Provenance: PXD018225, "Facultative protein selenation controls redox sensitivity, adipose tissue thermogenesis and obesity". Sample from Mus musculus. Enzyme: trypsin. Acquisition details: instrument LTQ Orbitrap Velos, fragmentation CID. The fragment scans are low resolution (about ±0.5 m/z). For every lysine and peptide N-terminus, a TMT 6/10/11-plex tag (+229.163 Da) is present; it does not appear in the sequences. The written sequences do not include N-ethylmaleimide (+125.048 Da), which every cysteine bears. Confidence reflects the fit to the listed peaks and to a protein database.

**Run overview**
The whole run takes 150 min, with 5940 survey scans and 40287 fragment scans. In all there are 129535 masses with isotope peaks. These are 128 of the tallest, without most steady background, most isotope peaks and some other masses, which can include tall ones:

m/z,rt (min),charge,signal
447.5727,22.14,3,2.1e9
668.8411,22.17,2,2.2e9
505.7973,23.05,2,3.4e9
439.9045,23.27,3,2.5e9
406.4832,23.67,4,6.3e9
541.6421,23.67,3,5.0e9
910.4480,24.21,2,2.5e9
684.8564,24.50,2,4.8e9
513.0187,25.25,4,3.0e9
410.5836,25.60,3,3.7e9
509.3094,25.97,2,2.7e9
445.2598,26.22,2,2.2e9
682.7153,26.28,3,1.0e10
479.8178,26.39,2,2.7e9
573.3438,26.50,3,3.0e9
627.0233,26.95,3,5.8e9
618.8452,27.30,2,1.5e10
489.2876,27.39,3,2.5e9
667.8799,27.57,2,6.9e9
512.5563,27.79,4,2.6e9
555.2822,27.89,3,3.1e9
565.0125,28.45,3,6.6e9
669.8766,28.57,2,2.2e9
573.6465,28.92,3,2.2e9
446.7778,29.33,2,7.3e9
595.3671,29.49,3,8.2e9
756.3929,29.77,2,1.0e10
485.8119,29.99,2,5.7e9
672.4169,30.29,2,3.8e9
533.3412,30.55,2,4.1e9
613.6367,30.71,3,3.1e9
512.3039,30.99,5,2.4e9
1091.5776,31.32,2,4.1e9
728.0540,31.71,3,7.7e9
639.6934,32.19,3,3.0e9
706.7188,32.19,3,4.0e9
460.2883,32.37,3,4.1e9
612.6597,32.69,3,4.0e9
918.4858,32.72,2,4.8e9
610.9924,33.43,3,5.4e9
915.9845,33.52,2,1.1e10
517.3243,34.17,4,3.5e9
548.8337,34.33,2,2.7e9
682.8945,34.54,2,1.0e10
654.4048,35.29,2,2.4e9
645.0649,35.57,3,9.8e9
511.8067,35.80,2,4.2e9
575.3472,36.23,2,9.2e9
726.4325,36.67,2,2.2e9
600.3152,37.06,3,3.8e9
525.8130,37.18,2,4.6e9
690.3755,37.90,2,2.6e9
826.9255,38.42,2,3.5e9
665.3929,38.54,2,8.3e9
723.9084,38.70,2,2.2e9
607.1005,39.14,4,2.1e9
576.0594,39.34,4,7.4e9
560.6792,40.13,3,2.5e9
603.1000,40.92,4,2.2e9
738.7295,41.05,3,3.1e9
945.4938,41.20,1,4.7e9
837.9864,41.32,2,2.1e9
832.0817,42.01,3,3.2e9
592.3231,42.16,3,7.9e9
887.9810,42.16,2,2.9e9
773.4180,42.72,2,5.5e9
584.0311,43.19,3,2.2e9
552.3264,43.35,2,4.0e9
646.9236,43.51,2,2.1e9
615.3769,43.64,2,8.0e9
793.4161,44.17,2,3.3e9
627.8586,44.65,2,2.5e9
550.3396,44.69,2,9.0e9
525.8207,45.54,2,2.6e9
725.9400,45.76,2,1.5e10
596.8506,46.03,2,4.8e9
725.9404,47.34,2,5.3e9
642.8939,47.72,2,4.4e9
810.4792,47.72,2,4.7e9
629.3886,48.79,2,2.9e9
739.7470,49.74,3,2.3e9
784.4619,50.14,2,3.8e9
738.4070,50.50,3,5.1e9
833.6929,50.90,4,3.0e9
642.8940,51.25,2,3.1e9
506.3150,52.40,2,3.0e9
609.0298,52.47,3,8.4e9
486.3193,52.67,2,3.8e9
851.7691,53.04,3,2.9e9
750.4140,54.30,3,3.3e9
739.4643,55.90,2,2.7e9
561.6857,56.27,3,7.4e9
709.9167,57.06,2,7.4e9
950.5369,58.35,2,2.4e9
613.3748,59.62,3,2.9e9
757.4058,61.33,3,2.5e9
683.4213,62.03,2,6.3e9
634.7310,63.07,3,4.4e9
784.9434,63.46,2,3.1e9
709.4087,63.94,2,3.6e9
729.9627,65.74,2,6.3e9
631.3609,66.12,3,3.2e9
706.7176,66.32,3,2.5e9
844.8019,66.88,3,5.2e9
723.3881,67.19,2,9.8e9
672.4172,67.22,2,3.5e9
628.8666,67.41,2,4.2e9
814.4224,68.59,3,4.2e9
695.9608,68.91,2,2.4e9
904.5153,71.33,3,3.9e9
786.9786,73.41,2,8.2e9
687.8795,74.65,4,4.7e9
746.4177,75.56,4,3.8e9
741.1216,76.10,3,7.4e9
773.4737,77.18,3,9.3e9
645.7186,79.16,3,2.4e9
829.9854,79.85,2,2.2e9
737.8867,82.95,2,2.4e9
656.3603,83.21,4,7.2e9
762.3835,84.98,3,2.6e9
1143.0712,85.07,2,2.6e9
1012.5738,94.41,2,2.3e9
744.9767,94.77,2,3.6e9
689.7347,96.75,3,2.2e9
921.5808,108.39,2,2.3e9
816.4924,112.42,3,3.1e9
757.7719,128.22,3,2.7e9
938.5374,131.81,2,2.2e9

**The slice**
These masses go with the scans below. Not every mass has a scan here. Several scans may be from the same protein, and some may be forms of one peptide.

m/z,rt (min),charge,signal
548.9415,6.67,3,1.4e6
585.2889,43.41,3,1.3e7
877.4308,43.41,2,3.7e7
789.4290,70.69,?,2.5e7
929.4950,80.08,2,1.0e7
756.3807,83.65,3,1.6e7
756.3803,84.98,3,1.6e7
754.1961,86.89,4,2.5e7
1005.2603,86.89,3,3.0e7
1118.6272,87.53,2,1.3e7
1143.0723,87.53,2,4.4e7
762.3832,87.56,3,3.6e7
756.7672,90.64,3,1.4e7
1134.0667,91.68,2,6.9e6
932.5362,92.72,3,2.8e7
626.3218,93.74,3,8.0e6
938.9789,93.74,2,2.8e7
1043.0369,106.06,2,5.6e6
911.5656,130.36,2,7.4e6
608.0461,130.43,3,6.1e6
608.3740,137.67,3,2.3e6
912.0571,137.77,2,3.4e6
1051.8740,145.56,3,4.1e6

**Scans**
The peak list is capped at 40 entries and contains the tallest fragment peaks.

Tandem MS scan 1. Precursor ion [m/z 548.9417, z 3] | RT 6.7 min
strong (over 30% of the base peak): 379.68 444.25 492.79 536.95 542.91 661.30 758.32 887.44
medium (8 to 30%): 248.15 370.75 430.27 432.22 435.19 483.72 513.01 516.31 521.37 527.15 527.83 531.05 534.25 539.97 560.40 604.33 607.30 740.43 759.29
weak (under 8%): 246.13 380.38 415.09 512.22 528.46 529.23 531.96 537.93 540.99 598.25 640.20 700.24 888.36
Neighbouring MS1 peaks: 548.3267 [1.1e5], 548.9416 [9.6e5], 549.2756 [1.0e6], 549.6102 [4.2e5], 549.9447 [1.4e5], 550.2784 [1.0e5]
Peak assignments: y(2) (246.13), y(7)^2+ (379.68), y(4) (432.22), b(7)-H2O^2+ or y(8)-H2O^2+ (435.19), y(8)^2+ or b(7)^2+ (444.25), b(8)-H2O^2+ or y(9)-H2O^2+ (483.72), y(9)^2+ or b(8)^2+ (492.79), y(10)-H2O^2+ (512.22), y(10)^2+ (521.37), b(9)-H2O^2+ (534.25), p-H2O^3+ (542.91), y(5) (560.40), b(10)-H2O^2+ (598.25), b(4) (604.33), b(10)^2+ (607.30), y(6) or b(5) (661.30), b(12)^2+ (700.24), b(6)-H2O (740.43), y(7) or b(6) (758.32), y(8) or b(7) (887.44)
Candidate: ASSEGPEPTQGEAR 99%
Source protein: Caveolae-associated protein 1 (Cavin1, O54724)

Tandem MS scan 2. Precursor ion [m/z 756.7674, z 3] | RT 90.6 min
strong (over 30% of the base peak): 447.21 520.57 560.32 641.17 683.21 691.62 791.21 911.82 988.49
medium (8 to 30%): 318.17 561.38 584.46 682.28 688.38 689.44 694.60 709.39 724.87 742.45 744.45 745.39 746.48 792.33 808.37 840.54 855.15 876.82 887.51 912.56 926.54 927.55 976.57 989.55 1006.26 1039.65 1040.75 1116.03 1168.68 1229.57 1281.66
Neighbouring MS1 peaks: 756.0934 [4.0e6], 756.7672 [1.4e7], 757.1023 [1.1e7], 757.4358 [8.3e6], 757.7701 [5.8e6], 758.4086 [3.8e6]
Peak assignments: y(2) (318.17), y(3) (447.21), b(8)^2+ (520.57), y(4) (560.32), y(4) iso1 (561.38), b(4) or b(9)^2+ (584.46), b(10)^2+ (641.17), y(5) (688.38), y(5) iso1 (689.44), b(11)^2+ (691.62), y(6)-NH3 (742.45), b(12)-H2O^2+ (746.48), b(13)^2+ (791.21), b(14)^2+ (855.15), y(7) (887.51), b(15)^2+ (911.82), b(7) (926.54), y(8) (988.49), b(8) (1039.65), y(10) (1229.57)
Candidate: IIGAVDQIQLTQAQLEE(+14.02)R 60%; or IIGAVDQIQLTQAQLE(+14.02)ER 25%; or IIGAVDQIQLTQAQLEER(+14.02) 5%
Source protein: Caveolae-associated protein 1 (Cavin1, O54724)

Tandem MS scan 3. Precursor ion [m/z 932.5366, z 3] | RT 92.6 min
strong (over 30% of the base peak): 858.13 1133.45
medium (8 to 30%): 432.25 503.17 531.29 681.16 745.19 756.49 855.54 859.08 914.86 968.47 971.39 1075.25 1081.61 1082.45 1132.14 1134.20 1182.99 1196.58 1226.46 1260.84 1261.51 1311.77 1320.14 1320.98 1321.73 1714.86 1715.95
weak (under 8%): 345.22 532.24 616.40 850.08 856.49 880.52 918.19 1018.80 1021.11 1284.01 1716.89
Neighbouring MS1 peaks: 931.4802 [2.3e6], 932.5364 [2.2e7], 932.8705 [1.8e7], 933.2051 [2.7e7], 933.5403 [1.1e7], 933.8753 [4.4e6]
Peak assignments: b(1) (345.22), b(2) (432.25), a(3) (503.17), b(3) (531.29), b(3) iso1 (532.24), y(10)^2+ (745.19), b(5) (756.49), b(6) (855.54), y(12)^2+ (858.13), y(13)^2+ (914.86), b(7) (968.47), y(14)^2+ (971.39), b(14)^2+ (1018.80), b(15)^2+ (1075.25), b(8) (1081.61), b(8) iso1 (1082.45), b(16)^2+ (1132.14), y(17)^2+ (1133.45), y(18)^2+ (1182.99), b(17)^2+ (1196.58), y(19)^2+ (1226.46), b(18)^2+ (1260.84), y(12) (1714.86), y(12) iso1 (1715.95)
Candidate: DSVPQVLLPEEEKLIIEETR 99%
Source protein: Rho guanine nucleotide exchange factor 6 (Arhgef6, Q8K4I3)

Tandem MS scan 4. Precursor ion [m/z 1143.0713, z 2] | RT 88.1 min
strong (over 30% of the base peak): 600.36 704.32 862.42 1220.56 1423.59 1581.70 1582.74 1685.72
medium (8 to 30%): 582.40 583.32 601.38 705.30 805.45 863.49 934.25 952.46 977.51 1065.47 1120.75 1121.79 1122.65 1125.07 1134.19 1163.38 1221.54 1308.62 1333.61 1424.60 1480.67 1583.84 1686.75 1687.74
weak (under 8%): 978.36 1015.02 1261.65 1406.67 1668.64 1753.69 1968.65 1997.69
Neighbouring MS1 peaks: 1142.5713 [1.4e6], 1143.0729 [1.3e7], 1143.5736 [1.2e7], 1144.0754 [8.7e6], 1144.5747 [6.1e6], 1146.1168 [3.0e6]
Peak assignments: y(10)^2+ or y(5)-H2O (582.40), y(5)-NH3 (583.32), y(5) (600.36), y(5) iso1 (601.38), b(5) (704.32), b(5) iso1 (705.30), b(6) (805.45), y(7) (862.42), y(7) iso1 (863.49), b(7) (952.46), y(8) (977.51), y(8) iso1 (978.36), b(8) (1065.47), p-H2O^2+ (1134.19), y(10) (1163.38), y(11) (1220.56), y(11) iso1 (1221.54), b(11) (1308.62), y(12) (1333.61), b(12)-NH3 (1406.67), b(12) (1423.59), b(12) iso1 (1424.60), y(13) (1480.67), y(14) (1581.70), y(14) iso1 (1582.74), b(14)-NH3 (1668.64), b(14) (1685.72), b(14) iso1 (1686.75), y(16) (1753.69)
Candidate: STNGDTFLGGEDFDQALLR 99%
Source protein: Stress-70 protein, mitochondrial (Hspa9, P38647)

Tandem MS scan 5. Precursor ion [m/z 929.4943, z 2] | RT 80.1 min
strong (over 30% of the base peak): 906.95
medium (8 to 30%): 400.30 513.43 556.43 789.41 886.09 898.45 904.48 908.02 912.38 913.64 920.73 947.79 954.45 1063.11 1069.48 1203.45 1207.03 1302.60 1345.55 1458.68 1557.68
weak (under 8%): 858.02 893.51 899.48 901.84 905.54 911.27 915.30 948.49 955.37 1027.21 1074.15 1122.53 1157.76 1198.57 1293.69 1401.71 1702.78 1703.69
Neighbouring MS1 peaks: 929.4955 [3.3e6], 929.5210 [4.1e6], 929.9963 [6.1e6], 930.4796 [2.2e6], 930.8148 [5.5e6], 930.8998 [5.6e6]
Peak assignments: b(2) (400.30), b(3) (513.43), y(5) (556.43), b(5) (789.41), b(6) (904.48), b(6) iso1 (905.54), p-H2O^2+ (920.73), y(8) (954.45), y(8) iso1 (955.37), y(9) (1069.48), y(10) (1198.57), b(8) (1203.45), b(9) (1302.60), y(11) (1345.55), y(12) (1458.68), y(13) (1557.68)
Candidate: AVIFEDCAVPVANR 99%
Source protein: Isobutyryl-CoA dehydrogenase, mitochondrial (Acad8, Q9D7B6)

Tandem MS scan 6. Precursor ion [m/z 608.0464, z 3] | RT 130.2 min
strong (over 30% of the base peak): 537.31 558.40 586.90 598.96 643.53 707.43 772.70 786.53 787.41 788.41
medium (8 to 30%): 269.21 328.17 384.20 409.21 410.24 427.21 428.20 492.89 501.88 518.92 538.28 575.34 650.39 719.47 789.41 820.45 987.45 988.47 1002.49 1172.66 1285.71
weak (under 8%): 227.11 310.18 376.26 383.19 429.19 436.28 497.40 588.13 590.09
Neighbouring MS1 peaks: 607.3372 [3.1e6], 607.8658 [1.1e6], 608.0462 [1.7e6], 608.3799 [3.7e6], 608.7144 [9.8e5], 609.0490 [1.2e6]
Peak assignments: y(5)^2+ (269.21), b(7)-H2O^2+ (492.89), b(7)^2+ (501.88), y(5) (537.31), y(5) iso1 (538.28), b(8)^2+ (558.40), b(9)^2+ (586.90), b(10)^2+ (643.53), y(6) (650.39), y(7) (707.43), b(5) (788.41), b(5) iso1 (789.41), y(8) (820.45), b(7) (1002.49), b(9) (1172.66), b(10) (1285.71)
Candidate: LLGQFTLIGIPPAPR 90%
Source protein: Stress-70 protein, mitochondrial (Hspa9, P38647)

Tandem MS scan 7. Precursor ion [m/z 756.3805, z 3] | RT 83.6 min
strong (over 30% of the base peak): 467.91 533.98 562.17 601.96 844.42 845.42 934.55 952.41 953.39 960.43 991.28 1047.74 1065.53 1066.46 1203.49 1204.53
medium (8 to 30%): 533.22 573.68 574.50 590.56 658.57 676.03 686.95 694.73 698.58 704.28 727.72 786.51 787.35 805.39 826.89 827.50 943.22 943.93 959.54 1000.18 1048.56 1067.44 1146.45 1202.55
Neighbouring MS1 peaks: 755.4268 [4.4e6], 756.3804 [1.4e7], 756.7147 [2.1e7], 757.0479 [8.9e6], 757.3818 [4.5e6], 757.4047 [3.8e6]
Peak assignments: b(8)^2+ (533.22), b(9)^2+ (562.17), y(10)^2+ (573.68), b(10)^2+ (590.56), y(11)^2+ (601.96), y(12)^2+ (658.57), b(5) (704.28), b(6) (805.39), y(7)-NH3 (827.50), y(7) (844.42), b(7) (952.41), y(8) (959.54), b(8) (1065.53), y(11) (1202.55)
Candidate: STNGDTFLGGEDFD(-18.01)QALLR 25%; or STNGDTFLGGED(-18.01)FDQALLR 5%
Source protein: Stress-70 protein, mitochondrial (Hspa9, P38647), if the peptide is right

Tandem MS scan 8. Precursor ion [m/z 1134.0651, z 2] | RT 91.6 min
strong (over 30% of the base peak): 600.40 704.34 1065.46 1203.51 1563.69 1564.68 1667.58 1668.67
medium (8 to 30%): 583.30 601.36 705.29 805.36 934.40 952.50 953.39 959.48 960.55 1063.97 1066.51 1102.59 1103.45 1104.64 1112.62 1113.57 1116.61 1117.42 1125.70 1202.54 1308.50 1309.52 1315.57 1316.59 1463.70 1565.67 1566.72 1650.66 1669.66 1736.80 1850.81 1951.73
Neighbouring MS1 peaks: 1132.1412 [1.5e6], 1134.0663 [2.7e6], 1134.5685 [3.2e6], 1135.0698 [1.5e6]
Peak assignments: y(5)-NH3 (583.30), y(5) (600.40), y(5) iso1 (601.36), b(5) (704.34), b(5) iso1 (705.29), b(6) (805.36), b(7)-H2O (934.40), b(7) (952.50), y(8) (959.48), b(8) (1065.46), b(8) iso1 (1066.51), y(11) (1202.54), b(11) (1308.50), y(12) (1315.57), y(14) (1563.69), b(14)-NH3 (1650.66), b(14) (1667.58)
Candidate: STNGDTFLGGEDFD(-18.01)QALLR 20%; or STNGDTFLGGED(-18.01)FDQALLR 20%
Source protein: Stress-70 protein, mitochondrial (Hspa9, P38647), if the peptide is right

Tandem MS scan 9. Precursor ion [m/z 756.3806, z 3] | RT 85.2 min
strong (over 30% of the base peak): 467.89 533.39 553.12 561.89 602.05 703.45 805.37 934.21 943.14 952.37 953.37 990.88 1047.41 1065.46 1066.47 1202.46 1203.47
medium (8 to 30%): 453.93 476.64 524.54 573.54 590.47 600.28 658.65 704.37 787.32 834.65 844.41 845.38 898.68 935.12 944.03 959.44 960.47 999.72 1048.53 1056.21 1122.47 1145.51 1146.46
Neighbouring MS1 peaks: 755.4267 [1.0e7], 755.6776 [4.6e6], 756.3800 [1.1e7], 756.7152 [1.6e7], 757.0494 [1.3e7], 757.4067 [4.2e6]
Peak assignments: b(7)^2+ (476.64), b(9)^2+ (561.89), y(10)^2+ (573.54), b(10)^2+ (590.47), y(5) (600.28), y(11)^2+ (602.05), y(12)^2+ (658.65), b(12)^2+ (703.45), b(6)-H2O (787.32), b(6) (805.37), b(14)^2+ (834.65), y(7)-H2O (844.41), b(15)^2+ (898.68), b(16)^2+ (934.21), b(7) (952.37), b(7) iso1 (953.37), y(8) (959.44), b(17)^2+ (990.88), b(18)^2+ (1047.41), b(8) (1065.46), b(8) iso1 (1066.47), b(9) (1122.47), y(10) (1145.51), y(10) iso1 (1146.46), y(11) (1202.46), y(11) iso1 (1203.47)
Candidate: STNGDTFLGGED(-18.01)FDQALLR 20%; or STNGDTFLGGEDFD(-18.01)QALLR 10%; or STNGDTFLGGE(-18.01)DFDQALLR 5%
Source protein: Stress-70 protein, mitochondrial (Hspa9, P38647), if the peptide is right

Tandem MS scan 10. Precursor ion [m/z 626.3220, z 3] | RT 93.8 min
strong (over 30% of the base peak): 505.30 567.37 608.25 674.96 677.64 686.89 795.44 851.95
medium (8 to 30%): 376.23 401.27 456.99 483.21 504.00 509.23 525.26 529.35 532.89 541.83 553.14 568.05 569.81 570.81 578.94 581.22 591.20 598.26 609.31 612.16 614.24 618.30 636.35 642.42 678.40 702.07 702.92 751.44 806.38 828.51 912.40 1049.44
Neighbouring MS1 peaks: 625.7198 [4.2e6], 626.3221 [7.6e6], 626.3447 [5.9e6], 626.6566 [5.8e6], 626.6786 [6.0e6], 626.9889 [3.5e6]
Peak assignments: y(1) (376.23), b(5)^2+ (456.99), y(5)^2+ (483.21), y(2) (505.30), y(3)-H2O (618.30), y(3) (636.35), b(8)-H2O^2+ (677.64), b(8)^2+ (686.89), b(5) (912.40)
Candidate: FCPPLCTMEK 99%
Source protein: Isobutyryl-CoA dehydrogenase, mitochondrial (Acad8, Q9D7B6)

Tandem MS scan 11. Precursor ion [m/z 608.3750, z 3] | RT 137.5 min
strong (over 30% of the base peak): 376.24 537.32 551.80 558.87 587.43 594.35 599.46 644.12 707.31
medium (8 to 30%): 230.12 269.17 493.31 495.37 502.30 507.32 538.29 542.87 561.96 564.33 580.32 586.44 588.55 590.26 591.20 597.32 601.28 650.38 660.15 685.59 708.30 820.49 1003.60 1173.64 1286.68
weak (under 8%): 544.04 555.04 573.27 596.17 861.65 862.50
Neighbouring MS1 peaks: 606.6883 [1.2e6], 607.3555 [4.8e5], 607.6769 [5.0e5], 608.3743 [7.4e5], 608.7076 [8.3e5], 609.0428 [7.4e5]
Compared with scan 6, the neutral mass is about 0.99 Da heavier. Shared peaks include that scan's b(7)^2+, b(8)^2+, y(5), y(5)^2+, y(6), y(7) and y(8).
Peak assignments: y(5)^2+ (269.17), b(7)-H2O^2+ (493.31), b(3)-H2O (495.37), b(7)^2+ (502.30), y(5) (537.32), y(5) iso1 (538.29), b(8)^2+ (558.87), b(9)^2+ (587.43), b(10)^2+ (644.12), y(6) (650.38), y(7) (707.31), y(7) iso1 (708.30), y(8) (820.49), b(7) (1003.60), b(9) (1173.64), b(10) (1286.68)
Candidate: LLGQ(+0.98)FTLIGIPPAPR 85%
Source protein: Stress-70 protein, mitochondrial (Hspa9, P38647)

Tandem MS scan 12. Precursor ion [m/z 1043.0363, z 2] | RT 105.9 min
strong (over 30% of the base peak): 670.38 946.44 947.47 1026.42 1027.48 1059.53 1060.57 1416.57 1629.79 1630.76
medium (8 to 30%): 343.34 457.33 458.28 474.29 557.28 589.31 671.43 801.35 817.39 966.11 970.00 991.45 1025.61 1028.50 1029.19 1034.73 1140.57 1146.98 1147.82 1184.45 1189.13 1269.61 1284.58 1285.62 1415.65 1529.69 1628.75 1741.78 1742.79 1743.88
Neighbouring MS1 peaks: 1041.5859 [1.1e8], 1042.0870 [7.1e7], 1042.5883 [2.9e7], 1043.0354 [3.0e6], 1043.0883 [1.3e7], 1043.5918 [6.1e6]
Peak assignments: b(1) (458.28), y(4) (474.29), b(2) (557.28), y(5) (589.31), b(3) (670.38), b(3) iso1 (671.43), y(7) (801.35), b(4) (817.39), b(5) (946.44), b(5) iso1 (947.47), y(10) (1026.42), b(6) (1059.53), b(9) (1284.58), b(9) iso1 (1285.62), y(13) (1415.65)
Candidate: CVIFEIPGAPDDEAVR 99%
Source protein: Splicing factor 45 (Rbm17, Q8JZX4)

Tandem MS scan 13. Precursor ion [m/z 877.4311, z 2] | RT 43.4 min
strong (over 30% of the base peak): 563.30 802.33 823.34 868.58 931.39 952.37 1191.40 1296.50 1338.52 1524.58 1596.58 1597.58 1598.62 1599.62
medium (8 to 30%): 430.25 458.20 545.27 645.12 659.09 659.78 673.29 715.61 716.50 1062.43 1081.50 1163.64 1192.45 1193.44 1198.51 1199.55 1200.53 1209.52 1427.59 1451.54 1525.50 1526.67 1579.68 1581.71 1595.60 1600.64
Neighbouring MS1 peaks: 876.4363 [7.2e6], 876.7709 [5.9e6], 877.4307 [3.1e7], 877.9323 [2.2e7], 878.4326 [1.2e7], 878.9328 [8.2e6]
Peak assignments: a(2) (430.25), b(2) (458.20), b(3) (545.27), y(4) (563.30), b(4) (673.29), b(5) (802.33), y(6) (823.34), p-H2O^2+ (868.58), b(6) (931.39), y(7) (952.37), b(7) (1062.43), y(8) (1081.50), b(8) (1191.40), y(9) (1209.52), y(10) (1296.50), b(9) (1338.52), y(11) (1427.59), b(10) (1451.54), b(11) (1579.68)
Candidate: PMSQEEMEFIQR 99%
Source protein: Alpha-ketoglutarate dehydrogenase component 4 (Kgd4, Q9CQX8)

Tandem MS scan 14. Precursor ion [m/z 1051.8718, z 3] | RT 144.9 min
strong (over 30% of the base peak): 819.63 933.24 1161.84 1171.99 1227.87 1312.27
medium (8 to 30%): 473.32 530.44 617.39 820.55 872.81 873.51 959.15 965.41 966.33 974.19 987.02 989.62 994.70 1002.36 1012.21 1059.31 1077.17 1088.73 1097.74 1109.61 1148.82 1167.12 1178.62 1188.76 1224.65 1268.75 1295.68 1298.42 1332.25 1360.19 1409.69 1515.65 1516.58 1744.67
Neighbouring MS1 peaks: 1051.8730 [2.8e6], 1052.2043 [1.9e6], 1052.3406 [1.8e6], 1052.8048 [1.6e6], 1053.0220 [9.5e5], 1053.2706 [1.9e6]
Peak assignments: y(2) (473.32), y(3) (530.44), y(4) (617.39), b(13)^2+ (872.81), y(16)-H2O^2+ (974.19), y(9) (1148.82), b(8) (1188.76), b(20)^2+ (1268.75), b(21)^2+ (1312.27)
Candidate: CELSSSVQTDINLPYLTMDASGPK selected as M+1 60%
Source protein: Stress-70 protein, mitochondrial (Hspa9, P38647), if the peptide is right

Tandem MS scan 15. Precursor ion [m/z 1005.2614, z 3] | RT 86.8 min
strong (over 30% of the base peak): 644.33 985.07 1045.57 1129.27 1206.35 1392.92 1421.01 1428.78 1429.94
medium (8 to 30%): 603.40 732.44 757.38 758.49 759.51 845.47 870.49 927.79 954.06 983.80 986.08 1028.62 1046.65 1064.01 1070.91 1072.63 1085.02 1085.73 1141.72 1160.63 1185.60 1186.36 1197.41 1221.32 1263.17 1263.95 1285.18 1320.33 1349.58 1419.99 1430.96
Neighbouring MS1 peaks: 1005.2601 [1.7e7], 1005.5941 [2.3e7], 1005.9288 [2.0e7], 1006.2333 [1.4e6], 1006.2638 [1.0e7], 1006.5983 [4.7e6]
Peak assignments: y(3) (603.40), b(4) (644.33), y(4) (732.44), b(5) (757.38), b(5) iso1 (758.49), y(9)^2+ (759.51), y(5) (845.47), b(6) (870.49), b(13)^2+ (927.79), b(14)^2+ (985.07), b(15)^2+ or y(7)-NH3 (1028.62), y(7) (1045.57), y(7) iso1 (1046.65), y(15)^2+ (1072.63), b(16)^2+ (1085.02), y(16)^2+ (1129.27), b(17)^2+ (1141.72), y(8) (1160.63), y(17)^2+ (1185.60), b(18)^2+ (1206.35), y(18)^2+ (1221.32), b(19)^2+ (1263.17), y(19)^2+ (1285.18), y(20)^2+ (1349.58)
Candidate: SQQALLQGQLAEKDSLIENLK 99%
Source protein: General vesicular transport factor p115 (Uso1, Q9Z1Z0)

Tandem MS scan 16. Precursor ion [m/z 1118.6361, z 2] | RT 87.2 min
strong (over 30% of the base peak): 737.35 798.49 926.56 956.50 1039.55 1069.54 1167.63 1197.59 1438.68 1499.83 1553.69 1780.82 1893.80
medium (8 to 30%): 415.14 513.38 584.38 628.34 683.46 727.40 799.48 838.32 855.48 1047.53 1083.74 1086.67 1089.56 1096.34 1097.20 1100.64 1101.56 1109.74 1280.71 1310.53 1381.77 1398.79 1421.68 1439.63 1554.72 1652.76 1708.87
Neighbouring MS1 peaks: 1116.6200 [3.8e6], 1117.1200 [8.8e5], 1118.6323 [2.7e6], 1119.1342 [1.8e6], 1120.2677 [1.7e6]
Peak assignments: y(3) (415.14), b(3) (513.38), b(4) (584.38), b(5) (683.46), y(6) (727.40), b(6) (798.49), b(6) iso1 (799.48), y(7)-NH3 (838.32), y(7) (855.48), b(7) (926.56), y(8) (956.50), b(8) (1039.55), y(9) (1069.54), p-H2O^2+ (1109.74), b(9) (1167.63), y(10) (1197.59), b(10) (1280.71), y(11) (1310.53), b(11) (1381.77), y(12)-NH3 (1421.68), y(12) (1438.68), y(12) iso1 (1439.63), y(13) (1553.69), y(13) iso1 (1554.72), y(14) (1652.76), b(14) (1708.87), y(16) (1780.82), y(17) (1893.80)
Candidate: IIGAVDQIQLTQAQLEE(-18.01)R 45%; or IIGAVDQIQLTQAQLE(-18.01)ER 40%
Source protein: Caveolae-associated protein 1 (Cavin1, O54724)

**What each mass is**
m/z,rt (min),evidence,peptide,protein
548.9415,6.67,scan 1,ASSEGPEPTQGEAR,Cavin1
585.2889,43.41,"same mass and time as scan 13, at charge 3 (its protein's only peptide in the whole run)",PMSQEEMEFIQR,Kgd4 (rests on one peptide)
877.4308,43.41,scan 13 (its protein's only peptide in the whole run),PMSQEEMEFIQR,Kgd4 (rests on one peptide)
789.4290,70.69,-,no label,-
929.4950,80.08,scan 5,AVIFEDCAVPVANR,Acad8
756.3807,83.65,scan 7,STNGDTFLGGEDFD(-18.01)QALLR (only a guess),"Hspa9, if the peptide is right"
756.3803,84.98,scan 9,STNGDTFLGGED(-18.01)FDQALLR (only a guess),"Hspa9, if the peptide is right"
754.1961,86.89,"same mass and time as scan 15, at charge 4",SQQALLQGQLAEKDSLIENLK,Uso1
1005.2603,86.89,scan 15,SQQALLQGQLAEKDSLIENLK,Uso1
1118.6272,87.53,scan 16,IIGAVDQIQLTQAQLEE(-18.01)R (site uncertain),Cavin1
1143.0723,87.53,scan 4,STNGDTFLGGEDFDQALLR,Hspa9
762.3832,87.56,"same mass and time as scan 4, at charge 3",STNGDTFLGGEDFDQALLR,Hspa9
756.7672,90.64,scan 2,IIGAVDQIQLTQAQLEE(+14.02)R (site uncertain),Cavin1
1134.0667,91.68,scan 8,STNGDTFLGGEDFD(-18.01)QALLR (only a guess),"Hspa9, if the peptide is right"
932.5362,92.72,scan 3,DSVPQVLLPEEEKLIIEETR,Arhgef6
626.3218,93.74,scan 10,FCPPLCTMEK,Acad8
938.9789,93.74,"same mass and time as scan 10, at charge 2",FCPPLCTMEK,Acad8
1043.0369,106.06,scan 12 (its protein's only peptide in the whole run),CVIFEIPGAPDDEAVR,Rbm17 (rests on one peptide)
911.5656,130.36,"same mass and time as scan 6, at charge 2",LLGQFTLIGIPPAPR,Hspa9
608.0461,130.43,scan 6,LLGQFTLIGIPPAPR,Hspa9
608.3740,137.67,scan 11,LLGQ(+0.98)FTLIGIPPAPR,Hspa9
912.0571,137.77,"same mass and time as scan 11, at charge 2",LLGQ(+0.98)FTLIGIPPAPR,Hspa9
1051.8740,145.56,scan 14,CELSSSVQTDINLPYLTMDASGPK selected as M+1 (uncertain),"Hspa9, if the peptide is right"

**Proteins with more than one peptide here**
- Scans 1, 2 and 16: 2 peptides of Caveolae-associated protein 1 (Cavin1, O54724). These scans cover residues 19-32 and 63-80 of its 392 residues.
- Scans 4, 6 and 11: 2 peptides of Stress-70 protein, mitochondrial (Hspa9, P38647). These scans cover residues 266-284 and 499-513 of its 679 residues. Scans 7, 8, 9 and 14 may belong here too.
- Scans 5 and 10: 2 peptides of Isobutyryl-CoA dehydrogenase, mitochondrial (Acad8, Q9D7B6). These scans cover residues 143-152 and 243-256 of its 413 residues.